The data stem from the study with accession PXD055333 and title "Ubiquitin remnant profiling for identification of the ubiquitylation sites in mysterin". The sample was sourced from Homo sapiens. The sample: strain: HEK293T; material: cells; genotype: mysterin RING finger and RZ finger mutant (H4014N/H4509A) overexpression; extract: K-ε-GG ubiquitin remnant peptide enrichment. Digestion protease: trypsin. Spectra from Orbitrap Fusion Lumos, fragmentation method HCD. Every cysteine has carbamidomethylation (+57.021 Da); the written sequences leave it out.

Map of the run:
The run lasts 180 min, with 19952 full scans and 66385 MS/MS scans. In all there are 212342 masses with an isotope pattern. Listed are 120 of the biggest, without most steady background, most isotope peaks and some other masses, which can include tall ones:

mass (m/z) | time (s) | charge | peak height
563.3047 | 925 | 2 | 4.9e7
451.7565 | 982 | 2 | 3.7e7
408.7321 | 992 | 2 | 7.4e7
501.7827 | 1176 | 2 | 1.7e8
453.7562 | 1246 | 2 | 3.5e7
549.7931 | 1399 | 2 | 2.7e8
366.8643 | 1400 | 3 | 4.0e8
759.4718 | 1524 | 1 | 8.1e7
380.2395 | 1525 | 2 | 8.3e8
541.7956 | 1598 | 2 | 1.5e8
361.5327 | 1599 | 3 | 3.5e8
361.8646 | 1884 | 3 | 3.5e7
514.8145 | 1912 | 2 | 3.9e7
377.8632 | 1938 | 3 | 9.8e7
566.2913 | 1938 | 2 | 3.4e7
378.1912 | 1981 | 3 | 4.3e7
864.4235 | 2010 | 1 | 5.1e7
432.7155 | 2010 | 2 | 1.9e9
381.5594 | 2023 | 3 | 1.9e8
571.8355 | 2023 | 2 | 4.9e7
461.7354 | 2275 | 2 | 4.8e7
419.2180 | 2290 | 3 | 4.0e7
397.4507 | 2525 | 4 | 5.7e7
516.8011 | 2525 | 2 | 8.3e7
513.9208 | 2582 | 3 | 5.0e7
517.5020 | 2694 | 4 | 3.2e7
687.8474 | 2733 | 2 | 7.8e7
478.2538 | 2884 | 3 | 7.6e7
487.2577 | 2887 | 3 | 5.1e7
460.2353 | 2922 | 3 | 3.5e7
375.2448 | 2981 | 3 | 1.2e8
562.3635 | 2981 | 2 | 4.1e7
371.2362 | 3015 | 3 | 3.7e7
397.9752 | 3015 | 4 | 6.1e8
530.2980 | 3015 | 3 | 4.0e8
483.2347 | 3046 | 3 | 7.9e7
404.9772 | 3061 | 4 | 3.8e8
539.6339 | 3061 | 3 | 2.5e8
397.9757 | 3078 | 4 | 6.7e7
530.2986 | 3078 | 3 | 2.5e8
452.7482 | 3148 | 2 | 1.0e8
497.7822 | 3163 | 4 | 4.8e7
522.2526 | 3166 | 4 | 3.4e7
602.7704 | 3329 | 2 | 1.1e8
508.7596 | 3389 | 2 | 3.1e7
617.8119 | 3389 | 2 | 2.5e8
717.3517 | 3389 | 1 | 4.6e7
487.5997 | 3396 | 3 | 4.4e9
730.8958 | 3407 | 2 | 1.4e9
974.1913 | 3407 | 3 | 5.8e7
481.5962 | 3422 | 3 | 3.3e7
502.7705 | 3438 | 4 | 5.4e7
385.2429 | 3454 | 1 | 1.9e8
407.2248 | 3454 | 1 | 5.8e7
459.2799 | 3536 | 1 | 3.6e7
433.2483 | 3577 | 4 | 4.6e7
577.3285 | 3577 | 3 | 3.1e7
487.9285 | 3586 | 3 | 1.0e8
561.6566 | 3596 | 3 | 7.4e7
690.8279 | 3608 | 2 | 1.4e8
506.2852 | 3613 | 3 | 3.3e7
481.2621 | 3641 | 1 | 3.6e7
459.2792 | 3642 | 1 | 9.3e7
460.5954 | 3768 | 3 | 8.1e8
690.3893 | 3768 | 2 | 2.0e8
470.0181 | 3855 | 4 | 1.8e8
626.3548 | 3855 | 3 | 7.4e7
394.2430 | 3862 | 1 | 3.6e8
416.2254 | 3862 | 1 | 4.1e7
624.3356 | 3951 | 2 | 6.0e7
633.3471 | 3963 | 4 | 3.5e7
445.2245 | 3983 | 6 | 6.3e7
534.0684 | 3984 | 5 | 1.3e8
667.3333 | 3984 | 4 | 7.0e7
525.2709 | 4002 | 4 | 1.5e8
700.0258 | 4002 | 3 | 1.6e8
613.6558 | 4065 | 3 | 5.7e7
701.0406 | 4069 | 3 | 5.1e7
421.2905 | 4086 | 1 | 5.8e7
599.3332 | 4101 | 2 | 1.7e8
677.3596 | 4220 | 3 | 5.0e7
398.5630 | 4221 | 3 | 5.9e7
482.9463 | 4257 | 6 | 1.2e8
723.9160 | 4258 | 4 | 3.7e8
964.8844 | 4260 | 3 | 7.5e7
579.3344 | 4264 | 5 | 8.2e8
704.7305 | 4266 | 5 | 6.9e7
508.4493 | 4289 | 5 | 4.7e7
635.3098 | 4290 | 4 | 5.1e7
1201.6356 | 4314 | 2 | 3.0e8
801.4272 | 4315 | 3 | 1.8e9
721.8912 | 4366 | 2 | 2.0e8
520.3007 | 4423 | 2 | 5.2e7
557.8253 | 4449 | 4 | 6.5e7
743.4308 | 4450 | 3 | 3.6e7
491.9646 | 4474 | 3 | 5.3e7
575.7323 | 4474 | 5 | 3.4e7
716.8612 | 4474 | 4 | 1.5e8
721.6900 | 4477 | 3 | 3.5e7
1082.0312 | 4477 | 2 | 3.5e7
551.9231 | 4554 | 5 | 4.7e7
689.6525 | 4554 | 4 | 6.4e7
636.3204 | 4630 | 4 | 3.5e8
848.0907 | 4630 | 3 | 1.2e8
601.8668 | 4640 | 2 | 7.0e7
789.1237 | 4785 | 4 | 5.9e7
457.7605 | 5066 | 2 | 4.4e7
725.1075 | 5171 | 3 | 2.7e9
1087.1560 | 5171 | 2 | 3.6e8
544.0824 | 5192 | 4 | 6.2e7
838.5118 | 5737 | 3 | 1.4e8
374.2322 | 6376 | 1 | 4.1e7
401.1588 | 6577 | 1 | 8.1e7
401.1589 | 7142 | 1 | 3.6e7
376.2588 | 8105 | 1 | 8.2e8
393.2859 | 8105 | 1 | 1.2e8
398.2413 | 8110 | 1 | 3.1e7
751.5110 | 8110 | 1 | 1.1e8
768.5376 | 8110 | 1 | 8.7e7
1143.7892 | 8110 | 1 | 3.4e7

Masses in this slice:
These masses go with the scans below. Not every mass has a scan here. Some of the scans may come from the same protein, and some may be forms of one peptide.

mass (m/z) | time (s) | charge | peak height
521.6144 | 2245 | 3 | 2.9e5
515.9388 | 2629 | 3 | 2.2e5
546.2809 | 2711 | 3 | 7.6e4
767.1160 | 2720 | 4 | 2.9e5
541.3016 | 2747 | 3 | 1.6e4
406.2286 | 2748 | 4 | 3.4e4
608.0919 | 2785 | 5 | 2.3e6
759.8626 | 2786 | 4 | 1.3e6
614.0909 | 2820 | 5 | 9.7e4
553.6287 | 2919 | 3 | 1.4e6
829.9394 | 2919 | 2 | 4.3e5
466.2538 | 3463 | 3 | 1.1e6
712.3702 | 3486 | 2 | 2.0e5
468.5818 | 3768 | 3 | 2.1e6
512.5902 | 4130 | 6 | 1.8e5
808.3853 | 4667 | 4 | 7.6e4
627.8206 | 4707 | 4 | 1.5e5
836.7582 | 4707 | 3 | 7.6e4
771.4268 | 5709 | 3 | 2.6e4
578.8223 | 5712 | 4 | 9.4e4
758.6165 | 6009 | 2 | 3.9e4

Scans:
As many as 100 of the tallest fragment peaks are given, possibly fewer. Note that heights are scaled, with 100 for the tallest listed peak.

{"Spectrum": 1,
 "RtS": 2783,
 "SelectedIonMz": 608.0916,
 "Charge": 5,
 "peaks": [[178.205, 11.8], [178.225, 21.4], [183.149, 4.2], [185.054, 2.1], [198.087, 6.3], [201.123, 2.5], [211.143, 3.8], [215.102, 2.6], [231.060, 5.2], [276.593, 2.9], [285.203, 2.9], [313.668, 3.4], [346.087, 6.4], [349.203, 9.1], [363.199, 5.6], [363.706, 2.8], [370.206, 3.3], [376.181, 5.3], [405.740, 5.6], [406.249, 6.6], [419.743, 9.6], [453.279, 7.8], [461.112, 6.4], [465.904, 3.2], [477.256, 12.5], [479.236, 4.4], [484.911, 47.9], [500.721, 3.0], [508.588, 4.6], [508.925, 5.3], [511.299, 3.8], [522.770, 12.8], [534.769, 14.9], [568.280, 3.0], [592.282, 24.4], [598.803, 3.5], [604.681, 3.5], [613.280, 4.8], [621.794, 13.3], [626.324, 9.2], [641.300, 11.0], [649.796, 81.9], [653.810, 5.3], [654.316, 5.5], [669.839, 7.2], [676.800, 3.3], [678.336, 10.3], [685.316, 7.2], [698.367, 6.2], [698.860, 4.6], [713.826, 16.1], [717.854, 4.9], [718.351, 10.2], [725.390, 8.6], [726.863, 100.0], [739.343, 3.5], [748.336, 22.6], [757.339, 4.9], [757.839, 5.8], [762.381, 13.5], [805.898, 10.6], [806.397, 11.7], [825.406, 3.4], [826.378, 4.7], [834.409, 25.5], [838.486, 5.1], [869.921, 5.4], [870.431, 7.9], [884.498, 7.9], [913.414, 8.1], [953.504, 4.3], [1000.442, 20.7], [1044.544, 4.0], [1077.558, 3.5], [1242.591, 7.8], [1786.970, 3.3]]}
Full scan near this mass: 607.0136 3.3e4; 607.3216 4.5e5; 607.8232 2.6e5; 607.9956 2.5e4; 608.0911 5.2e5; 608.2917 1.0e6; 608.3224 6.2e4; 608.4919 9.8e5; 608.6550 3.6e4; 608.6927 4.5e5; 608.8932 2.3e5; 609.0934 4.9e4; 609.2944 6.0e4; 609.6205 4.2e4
Peaks accounted for:
m/z 376.181: y3 +NDK
m/z 641.300: y5 +HQ
m/z 826.378: y7 +GQ
m/z 913.414: y8 +S
m/z 1000.442: y9 +S
m/z 500.721: y9^2
m/z 1242.591: y10 +K(gg)
m/z 621.794: y10^2
m/z 678.336: y11^2 +L
m/z 726.863: y12^2 +P
m/z 484.911: y12^3
m/z 762.381: y13^2 +A
m/z 508.588: y13^3
m/z 805.898: y14^2 +S
m/z 834.409: y15^2 +G
m/z 869.921: y16^2 +A
m/z 285.203: b2 +RK
m/z 511.299: b4 +PE
m/z 626.324: b5 +D
m/z 313.668: b5^2
m/z 725.390: b6 +V
m/z 363.199: b6^2
m/z 419.743: b7^2 +L
m/z 953.504: b8 +D
m/z 477.256: b8^2
m/z 534.769: b9^2 +D
m/z 592.282: b10^2 +D
m/z 649.796: b11^2 +D
m/z 685.316: b12^2 +A
m/z 713.826: b13^2 +G
m/z 757.339: b14^2 +S
m/z 613.280: y10-NH3^2
m/z 717.854: y12-H2O^2
m/z 718.351: y12-NH3^2
m/z 825.406: y15-H2O^2
m/z 676.800: b12-NH3^2
m/z 748.336: b14-H2O^2
m/z 604.681: precursor-NH3^5
m/z 183.149: int. PL-CO
m/z 211.143: int. PL
m/z 215.102: int. DV
m/z 231.060: int. DD
m/z 346.087: int. DDD
m/z 453.279: int. PLK(gg)
m/z 461.112: int. DDDD
m/z 508.925: y13^3 13C
m/z 757.839: b14^2 13C
m/z 806.397: y14^2 13C
m/z 870.431: y16^2 13C
Assignment: RKPEDVLDDDDAGSAPLK(gg)SSGQHQNDK, 99%

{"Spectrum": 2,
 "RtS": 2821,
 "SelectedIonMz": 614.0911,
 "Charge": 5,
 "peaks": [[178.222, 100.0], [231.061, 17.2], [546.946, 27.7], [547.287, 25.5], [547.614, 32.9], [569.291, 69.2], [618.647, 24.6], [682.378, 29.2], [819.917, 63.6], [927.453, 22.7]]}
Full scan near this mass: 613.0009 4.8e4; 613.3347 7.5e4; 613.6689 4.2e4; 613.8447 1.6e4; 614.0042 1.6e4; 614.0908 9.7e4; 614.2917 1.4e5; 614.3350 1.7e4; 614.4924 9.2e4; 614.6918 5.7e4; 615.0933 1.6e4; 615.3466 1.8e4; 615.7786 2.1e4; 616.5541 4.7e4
Peaks accounted for:
m/z 819.917: y14^2
m/z 546.946: y14^3
m/z 618.647: y17^3 +GSA
m/z 569.291: b5
m/z 682.378: b6 +L
m/z 927.453: b18^2
m/z 231.061: int. DD
Assignment: KPEDVLDDDDAGSAPLKSSGQHQN(deam)DK(gg)GK, 25%; KPEDVLDDDDAGSAPLKSSGQ(deam)HQNDK(gg)GK, 5%; KPEDVLDDDDAGSAPLKSSGQHQ(deam)NDK(gg)GK, 5%

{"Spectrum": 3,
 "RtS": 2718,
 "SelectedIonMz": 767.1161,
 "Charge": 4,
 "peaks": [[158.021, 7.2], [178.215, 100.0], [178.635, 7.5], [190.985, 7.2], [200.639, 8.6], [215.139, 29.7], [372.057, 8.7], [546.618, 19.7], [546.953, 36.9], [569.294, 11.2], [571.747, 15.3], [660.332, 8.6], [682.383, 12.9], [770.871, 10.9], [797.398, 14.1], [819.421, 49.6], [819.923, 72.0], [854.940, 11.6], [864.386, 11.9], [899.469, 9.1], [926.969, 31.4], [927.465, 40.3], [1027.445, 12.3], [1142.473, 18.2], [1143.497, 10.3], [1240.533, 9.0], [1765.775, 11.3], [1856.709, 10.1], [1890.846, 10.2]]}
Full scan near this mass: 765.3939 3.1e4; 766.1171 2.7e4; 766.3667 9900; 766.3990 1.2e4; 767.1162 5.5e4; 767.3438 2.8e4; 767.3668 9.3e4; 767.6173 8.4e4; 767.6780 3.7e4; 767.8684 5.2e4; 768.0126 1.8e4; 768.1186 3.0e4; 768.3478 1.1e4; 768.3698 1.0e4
Peaks accounted for:
m/z 819.421: y14^2
m/z 546.618: y14^3
m/z 854.940: y15^2 +A
m/z 926.969: y17^2 +GS
m/z 569.294: b5
m/z 682.383: b6 +L
m/z 797.398: b7 +D
m/z 1142.473: b10 +DDD
m/z 571.747: b10^2
m/z 546.953: y14^3 13C
m/z 819.923: y14^2 13C
m/z 927.465: y17^2 13C
Assignment: KPEDVLDDDDAGSAPLKSSGQHQNDK(gg)GK, 55%; KPEDVLDDDDAGSAPLK(gg)SSGQHQNDKGK, 35%

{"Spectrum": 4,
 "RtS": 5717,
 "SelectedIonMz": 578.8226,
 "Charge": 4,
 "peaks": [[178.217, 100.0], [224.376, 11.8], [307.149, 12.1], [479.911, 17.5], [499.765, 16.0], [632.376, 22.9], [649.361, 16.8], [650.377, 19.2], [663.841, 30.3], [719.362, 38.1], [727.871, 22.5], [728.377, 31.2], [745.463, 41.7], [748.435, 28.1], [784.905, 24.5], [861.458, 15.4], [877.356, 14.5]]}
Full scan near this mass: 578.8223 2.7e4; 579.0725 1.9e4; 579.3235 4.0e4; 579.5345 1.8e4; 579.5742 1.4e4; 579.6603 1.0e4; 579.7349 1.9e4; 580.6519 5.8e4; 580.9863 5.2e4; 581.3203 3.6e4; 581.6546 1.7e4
Peaks accounted for:
m/z 861.458: y7
m/z 499.765: y8^2 +H
m/z 663.841: y11^2 +AWA
m/z 727.871: y12^2 +Q
m/z 632.376: b5
m/z 745.463: b6 +L
m/z 719.362: y12-NH3^2
m/z 728.377: y12^2 13C
Assignment: NKILYLIQAWAHAFRNEPK, 90%

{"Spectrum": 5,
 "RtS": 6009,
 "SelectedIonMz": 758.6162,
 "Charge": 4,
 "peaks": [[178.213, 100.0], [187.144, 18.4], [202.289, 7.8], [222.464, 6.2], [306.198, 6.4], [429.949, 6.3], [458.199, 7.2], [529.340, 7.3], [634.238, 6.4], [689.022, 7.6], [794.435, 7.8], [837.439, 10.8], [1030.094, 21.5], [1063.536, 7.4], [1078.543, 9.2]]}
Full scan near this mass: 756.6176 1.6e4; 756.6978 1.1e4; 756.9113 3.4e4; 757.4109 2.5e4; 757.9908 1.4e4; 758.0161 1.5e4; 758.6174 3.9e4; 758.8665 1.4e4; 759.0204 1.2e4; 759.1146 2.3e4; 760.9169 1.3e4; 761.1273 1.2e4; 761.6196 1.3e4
Peaks accounted for: no ion series assigned
Assignment: none found

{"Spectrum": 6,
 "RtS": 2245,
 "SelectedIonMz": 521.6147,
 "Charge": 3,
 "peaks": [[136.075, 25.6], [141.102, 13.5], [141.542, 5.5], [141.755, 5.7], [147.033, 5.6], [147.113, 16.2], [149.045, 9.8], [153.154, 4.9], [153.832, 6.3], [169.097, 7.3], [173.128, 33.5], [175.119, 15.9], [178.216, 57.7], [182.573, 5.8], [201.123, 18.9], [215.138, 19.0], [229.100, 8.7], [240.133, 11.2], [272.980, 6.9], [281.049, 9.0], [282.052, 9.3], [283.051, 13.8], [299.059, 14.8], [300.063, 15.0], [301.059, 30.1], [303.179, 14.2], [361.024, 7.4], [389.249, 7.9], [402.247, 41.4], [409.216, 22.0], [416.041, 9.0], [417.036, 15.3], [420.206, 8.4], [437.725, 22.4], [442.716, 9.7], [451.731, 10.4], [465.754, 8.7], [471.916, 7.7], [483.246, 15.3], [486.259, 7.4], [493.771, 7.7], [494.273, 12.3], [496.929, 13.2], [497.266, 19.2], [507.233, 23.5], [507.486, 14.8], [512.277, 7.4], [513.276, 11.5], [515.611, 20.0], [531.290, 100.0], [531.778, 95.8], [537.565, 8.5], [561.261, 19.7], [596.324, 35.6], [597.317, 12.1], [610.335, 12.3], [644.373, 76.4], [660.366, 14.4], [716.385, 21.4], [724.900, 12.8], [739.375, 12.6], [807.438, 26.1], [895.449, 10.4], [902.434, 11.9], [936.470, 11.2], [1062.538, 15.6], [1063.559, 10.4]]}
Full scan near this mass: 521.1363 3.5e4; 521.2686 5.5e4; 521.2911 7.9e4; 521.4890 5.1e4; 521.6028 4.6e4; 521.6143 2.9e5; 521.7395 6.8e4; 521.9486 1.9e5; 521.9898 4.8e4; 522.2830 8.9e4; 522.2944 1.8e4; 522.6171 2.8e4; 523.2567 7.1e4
Peaks accounted for:
m/z 175.119: y1 +R
m/z 303.179: y2 +Q
m/z 402.247: y3 +V
m/z 531.290: y4 +E
m/z 644.373: y5 +L
m/z 807.438: y6 +Y
m/z 513.276: y4-H2O
m/z 240.133: b2-NH3
m/z 610.335: b4-NH3
m/z 739.375: b5-NH3
m/z 902.434: b6-NH3
m/z 515.611: precursor-H2O^3
m/z 136.075: imm(Y)
Assignment: QKK(gg)QEYLEVQR, 80%; QK(gg)KQEYLEVQR, 15%

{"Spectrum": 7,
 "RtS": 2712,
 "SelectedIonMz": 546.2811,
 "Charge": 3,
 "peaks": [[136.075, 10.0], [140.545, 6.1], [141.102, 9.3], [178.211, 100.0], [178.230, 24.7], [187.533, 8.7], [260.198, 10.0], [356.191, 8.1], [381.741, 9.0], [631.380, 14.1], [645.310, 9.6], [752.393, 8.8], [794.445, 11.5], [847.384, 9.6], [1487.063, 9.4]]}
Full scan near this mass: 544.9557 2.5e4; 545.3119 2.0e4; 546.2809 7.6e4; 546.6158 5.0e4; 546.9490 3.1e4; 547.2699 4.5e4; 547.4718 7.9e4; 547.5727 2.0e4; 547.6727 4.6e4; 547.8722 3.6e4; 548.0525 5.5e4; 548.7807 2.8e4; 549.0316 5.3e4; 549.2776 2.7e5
Peaks accounted for:
m/z 260.198: y2 +IK
m/z 631.380: y6
m/z 794.445: y7 +Y
m/z 136.075: imm(Y)
Assignment: QGDTQAK(gg)YAVNSIK, 60%

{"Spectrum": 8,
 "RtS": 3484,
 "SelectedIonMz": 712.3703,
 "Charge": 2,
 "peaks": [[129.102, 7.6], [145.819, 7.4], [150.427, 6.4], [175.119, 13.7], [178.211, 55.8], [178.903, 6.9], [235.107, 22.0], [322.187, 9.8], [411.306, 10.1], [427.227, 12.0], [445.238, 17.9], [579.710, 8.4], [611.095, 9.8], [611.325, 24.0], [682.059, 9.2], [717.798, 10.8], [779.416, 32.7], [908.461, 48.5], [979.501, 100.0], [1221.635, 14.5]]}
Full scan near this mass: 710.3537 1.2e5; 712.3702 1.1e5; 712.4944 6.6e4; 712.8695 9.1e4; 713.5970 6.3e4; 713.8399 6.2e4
Peaks accounted for:
m/z 175.119: y1 +R
m/z 322.187: y2 +F
m/z 779.416: y6
m/z 908.461: y7 +E
m/z 979.501: y8 +A
m/z 1221.635: y9 +K(gg)
m/z 611.325: y9^2
m/z 445.238: b3 +TTK(gg)
m/z 427.227: b3-H2O
Assignment: TTK(gg)AESAWLFR, 99%

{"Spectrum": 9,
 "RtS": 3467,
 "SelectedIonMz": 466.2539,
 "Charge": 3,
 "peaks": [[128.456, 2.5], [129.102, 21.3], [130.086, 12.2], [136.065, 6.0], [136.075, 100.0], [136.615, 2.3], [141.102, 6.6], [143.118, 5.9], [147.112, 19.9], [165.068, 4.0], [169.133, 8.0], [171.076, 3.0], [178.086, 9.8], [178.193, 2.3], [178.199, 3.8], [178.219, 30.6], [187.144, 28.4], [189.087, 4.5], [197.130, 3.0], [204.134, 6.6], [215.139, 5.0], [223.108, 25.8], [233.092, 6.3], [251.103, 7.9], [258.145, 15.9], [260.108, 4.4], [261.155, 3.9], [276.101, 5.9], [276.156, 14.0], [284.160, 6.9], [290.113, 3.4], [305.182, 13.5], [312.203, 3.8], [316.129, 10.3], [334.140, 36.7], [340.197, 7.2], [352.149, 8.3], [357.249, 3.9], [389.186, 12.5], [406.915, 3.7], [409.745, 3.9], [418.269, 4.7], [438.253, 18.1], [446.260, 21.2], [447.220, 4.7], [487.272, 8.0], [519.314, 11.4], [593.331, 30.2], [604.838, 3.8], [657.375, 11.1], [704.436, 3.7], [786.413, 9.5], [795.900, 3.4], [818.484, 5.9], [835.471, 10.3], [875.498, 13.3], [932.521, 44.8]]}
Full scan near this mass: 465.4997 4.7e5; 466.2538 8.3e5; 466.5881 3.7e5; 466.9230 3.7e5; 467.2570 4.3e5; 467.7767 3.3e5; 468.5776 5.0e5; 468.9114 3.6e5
Peaks accounted for:
m/z 147.112: y1 +K
m/z 276.156: y2 +E
m/z 446.260: y4 +GI
m/z 593.331: y5 +F
m/z 835.471: y6 +K(gg)
m/z 932.521: y7 +P
m/z 251.103: b2 +YS
m/z 352.149: b3 +T
m/z 129.102: y1-H2O
m/z 130.086: y1-NH3
m/z 258.145: y2-H2O
m/z 233.092: b2-H2O
m/z 334.140: b3-H2O
m/z 447.220: b4-H2O
m/z 786.413: b6-H2O
m/z 223.108: a2
m/z 171.076: int. ST-H2O
m/z 187.144: int. TI-CO
m/z 189.087: int. ST
m/z 197.130: int. TI-H2O
m/z 215.139: int. TI
m/z 312.203: int. PK(gg)-CO
m/z 340.197: int. PK(gg)
m/z 657.375: int. PK(gg)FGI
m/z 136.075: imm(Y)
Assignment: YSTIPK(gg)FGIEK, 99%

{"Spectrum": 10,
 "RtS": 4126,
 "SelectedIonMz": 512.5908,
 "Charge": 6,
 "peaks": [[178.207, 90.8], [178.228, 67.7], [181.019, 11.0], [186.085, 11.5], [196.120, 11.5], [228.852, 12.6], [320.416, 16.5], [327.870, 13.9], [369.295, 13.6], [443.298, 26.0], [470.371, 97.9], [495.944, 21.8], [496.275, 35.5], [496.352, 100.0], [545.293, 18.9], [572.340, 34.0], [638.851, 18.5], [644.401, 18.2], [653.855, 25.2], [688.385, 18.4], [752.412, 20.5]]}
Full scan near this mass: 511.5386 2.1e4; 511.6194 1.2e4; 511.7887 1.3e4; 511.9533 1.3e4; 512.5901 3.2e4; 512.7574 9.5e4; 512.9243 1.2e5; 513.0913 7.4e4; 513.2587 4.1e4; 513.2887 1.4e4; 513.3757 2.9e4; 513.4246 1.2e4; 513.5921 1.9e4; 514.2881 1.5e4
Peaks accounted for:
m/z 644.401: y5
m/z 443.298: y7^2 +LK
m/z 572.340: y9^2 +EE
m/z 688.385: y11^2 +TM
m/z 752.412: y12^2 +Q
Assignment: NCGQTVHDEVANK(gg)QTMEELKDLLKR, 60%

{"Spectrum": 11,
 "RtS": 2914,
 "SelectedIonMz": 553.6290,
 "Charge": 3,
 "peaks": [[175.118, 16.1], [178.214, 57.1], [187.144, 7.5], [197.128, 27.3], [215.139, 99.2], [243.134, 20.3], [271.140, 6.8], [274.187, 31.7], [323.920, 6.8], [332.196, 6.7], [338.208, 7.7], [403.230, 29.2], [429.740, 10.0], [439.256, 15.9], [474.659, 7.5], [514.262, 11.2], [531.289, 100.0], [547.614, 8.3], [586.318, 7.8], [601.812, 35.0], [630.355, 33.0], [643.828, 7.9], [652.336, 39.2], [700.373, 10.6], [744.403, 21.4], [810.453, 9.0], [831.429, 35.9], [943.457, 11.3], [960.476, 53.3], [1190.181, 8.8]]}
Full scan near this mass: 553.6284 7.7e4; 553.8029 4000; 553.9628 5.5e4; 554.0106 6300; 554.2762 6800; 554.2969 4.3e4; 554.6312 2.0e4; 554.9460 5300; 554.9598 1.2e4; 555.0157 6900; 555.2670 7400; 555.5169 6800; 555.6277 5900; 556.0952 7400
Peaks accounted for:
m/z 175.118: y1 +R
m/z 274.187: y2 +V
m/z 403.230: y3 +E
m/z 531.289: y4 +Q
m/z 630.355: y5 +V
m/z 744.403: y6 +N
m/z 831.429: y7 +S
m/z 960.476: y8 +E
m/z 601.812: y9^2 +K(gg)
m/z 652.336: y10^2 +T
m/z 243.134: b2 +EI
m/z 514.262: y4-NH3
m/z 943.457: y8-NH3
m/z 643.828: y10-NH3^2
m/z 700.373: y11-NH3^2
m/z 338.208: b3-H2O
m/z 439.256: b4-H2O
m/z 215.139: a2
m/z 586.318: int. LTK(gg)E
Assignment: EILTK(gg)ESNVQEVR, 99%

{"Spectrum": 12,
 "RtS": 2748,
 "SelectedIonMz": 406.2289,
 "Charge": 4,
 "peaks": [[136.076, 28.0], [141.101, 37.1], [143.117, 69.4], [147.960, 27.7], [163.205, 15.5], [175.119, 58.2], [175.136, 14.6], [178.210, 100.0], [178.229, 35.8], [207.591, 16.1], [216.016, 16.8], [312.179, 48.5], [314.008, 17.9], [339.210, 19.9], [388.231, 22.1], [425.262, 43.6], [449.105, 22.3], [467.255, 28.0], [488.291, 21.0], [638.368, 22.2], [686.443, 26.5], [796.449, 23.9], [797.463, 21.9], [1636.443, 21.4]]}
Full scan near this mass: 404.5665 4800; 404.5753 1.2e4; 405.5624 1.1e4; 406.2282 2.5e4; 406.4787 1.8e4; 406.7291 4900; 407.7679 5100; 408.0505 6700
Peaks accounted for:
m/z 175.119: y1 +R
m/z 312.179: y2 +H
m/z 425.262: y3 +L
m/z 638.368: y5 +NV
m/z 796.449: y7 +SA
m/z 467.255: y8^2 +H
m/z 143.117: a2
m/z 136.076: imm(Y)
Assignment: GLK(gg)YIHSANVLHR, 99%

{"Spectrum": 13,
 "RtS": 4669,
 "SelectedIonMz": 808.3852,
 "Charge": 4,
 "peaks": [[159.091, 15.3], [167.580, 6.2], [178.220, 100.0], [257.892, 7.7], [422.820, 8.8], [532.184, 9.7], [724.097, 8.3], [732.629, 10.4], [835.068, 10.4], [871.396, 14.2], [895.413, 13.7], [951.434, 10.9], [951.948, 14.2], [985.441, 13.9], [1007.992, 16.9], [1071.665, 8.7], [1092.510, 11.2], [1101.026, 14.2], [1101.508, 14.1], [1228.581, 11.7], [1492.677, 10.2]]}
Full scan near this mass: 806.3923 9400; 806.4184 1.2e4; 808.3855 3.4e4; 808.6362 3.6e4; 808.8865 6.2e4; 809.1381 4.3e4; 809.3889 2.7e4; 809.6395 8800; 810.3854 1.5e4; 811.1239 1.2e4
Peaks accounted for:
m/z 871.396: y7
m/z 985.441: y8 +N
m/z 951.434: y15^2
m/z 1007.992: y16^2 +L
m/z 1101.026: y17^2 +W
m/z 1092.510: y17-NH3^2
m/z 159.091: imm(W)
Assignment: ITENASDADLWLLNSCTVK(gg)NPAEDHFR, 60%

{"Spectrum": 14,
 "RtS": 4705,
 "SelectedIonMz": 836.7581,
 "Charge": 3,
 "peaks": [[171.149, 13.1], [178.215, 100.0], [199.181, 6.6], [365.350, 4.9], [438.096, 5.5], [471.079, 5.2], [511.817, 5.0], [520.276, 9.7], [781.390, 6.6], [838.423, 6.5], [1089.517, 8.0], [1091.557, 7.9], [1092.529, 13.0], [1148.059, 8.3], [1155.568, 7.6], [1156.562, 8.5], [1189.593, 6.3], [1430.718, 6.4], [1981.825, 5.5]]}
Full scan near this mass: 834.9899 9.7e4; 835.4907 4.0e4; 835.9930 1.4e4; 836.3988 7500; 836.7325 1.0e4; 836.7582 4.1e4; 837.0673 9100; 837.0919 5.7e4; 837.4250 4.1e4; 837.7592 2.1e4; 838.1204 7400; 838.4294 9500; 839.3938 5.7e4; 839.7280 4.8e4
Peaks accounted for:
m/z 520.276: y4
m/z 1089.517: y9
m/z 1430.718: y11 +K(gg)V
m/z 781.390: y12^2 +M
m/z 1091.557: y17^2
m/z 1155.568: y18^2 +Q
m/z 171.149: a2
Assignment: VVQDTYQIMK(gg)VEGHVFPEFK, 90%

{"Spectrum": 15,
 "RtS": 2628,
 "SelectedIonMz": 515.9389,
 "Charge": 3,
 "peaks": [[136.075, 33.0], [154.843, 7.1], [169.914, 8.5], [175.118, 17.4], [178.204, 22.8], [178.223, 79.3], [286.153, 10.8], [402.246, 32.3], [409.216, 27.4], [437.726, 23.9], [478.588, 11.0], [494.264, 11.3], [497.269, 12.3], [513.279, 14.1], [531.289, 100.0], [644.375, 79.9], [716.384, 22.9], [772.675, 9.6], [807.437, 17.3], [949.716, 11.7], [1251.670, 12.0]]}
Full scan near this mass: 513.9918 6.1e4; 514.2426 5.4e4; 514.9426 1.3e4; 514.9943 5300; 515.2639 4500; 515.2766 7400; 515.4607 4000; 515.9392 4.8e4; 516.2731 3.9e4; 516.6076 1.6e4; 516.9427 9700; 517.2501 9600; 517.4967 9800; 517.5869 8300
Peaks accounted for:
m/z 175.118: y1 +R
m/z 402.246: y3 +VQ
m/z 531.289: y4 +E
m/z 644.375: y5 +L
m/z 807.437: y6 +Y
m/z 286.153: y2-NH3
m/z 513.279: y4-H2O
m/z 136.075: imm(Y)
Assignment: (pyro)-QK(gg)KQEYLEVQR, 55%; (pyro)-QKK(gg)QEYLEVQR, 45%

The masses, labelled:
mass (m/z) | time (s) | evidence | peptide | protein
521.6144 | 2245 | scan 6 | QKK(gg)QEYLEVQR (site uncertain) | HGS
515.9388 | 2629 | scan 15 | (pyro)-QK(gg)KQEYLEVQR (site uncertain) | HGS
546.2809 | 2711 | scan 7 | QGDTQAK(gg)YAVNSIK (uncertain) | HGS, if the peptide is right
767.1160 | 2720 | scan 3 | KPEDVLDDDDAGSAPLKSSGQHQNDK(gg)GK (site uncertain) | BSG
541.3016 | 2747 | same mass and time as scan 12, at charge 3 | GLK(gg)YIHSANVLHR | MAPK3 (or a close relative)
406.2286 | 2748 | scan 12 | GLK(gg)YIHSANVLHR | MAPK3 (or a close relative)
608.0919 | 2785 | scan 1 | RKPEDVLDDDDAGSAPLK(gg)SSGQHQNDK | BSG
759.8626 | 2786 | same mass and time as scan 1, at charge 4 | RKPEDVLDDDDAGSAPLK(gg)SSGQHQNDK | BSG
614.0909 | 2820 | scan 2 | KPEDVLDDDDAGSAPLKSSGQHQN(deam)DK(gg)GK (only a guess) | BSG, if the peptide is right
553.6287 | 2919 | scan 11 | EILTK(gg)ESNVQEVR | PPP2CA (or a close relative)
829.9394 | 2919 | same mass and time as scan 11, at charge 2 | EILTK(gg)ESNVQEVR | PPP2CA (or a close relative)
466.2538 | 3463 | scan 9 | YSTIPK(gg)FGIEK | HGS
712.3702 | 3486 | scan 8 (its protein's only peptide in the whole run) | TTK(gg)AESAWLFR | SLC9A6 (rests on one peptide)
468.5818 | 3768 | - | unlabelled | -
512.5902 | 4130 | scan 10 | NCGQTVHDEVANK(gg)QTMEELKDLLKR (uncertain) | HGS, if the peptide is right
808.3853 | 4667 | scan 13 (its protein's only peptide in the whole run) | ITENASDADLWLLNSCTVK(gg)NPAEDHFR (uncertain) | CDKAL1, if the peptide is right (rests on one peptide)
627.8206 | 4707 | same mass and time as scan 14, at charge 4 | VVQDTYQIMK(gg)VEGHVFPEFK | HGS
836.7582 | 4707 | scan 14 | VVQDTYQIMK(gg)VEGHVFPEFK | HGS
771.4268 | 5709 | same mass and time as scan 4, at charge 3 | NKILYLIQAWAHAFRNEPK | HGS
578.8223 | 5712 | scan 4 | NKILYLIQAWAHAFRNEPK | HGS
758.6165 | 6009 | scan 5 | unlabelled | -

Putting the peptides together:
- Scans 1 and 3: 2 peptides of Basigin (BSG, P35613). These scans cover residues 349-377 of its 385 residues. Scan 2 may belong here too.
- Scans 4, 6, 9, 14 and 15: 4 peptides of Hepatocyte growth factor-regulated tyrosine kinase substrate (HGS, O14964). These scans cover residues 106-124, 127-146, 197-207 and 519-529 of its 777 residues. Scans 7 and 10 may belong here too.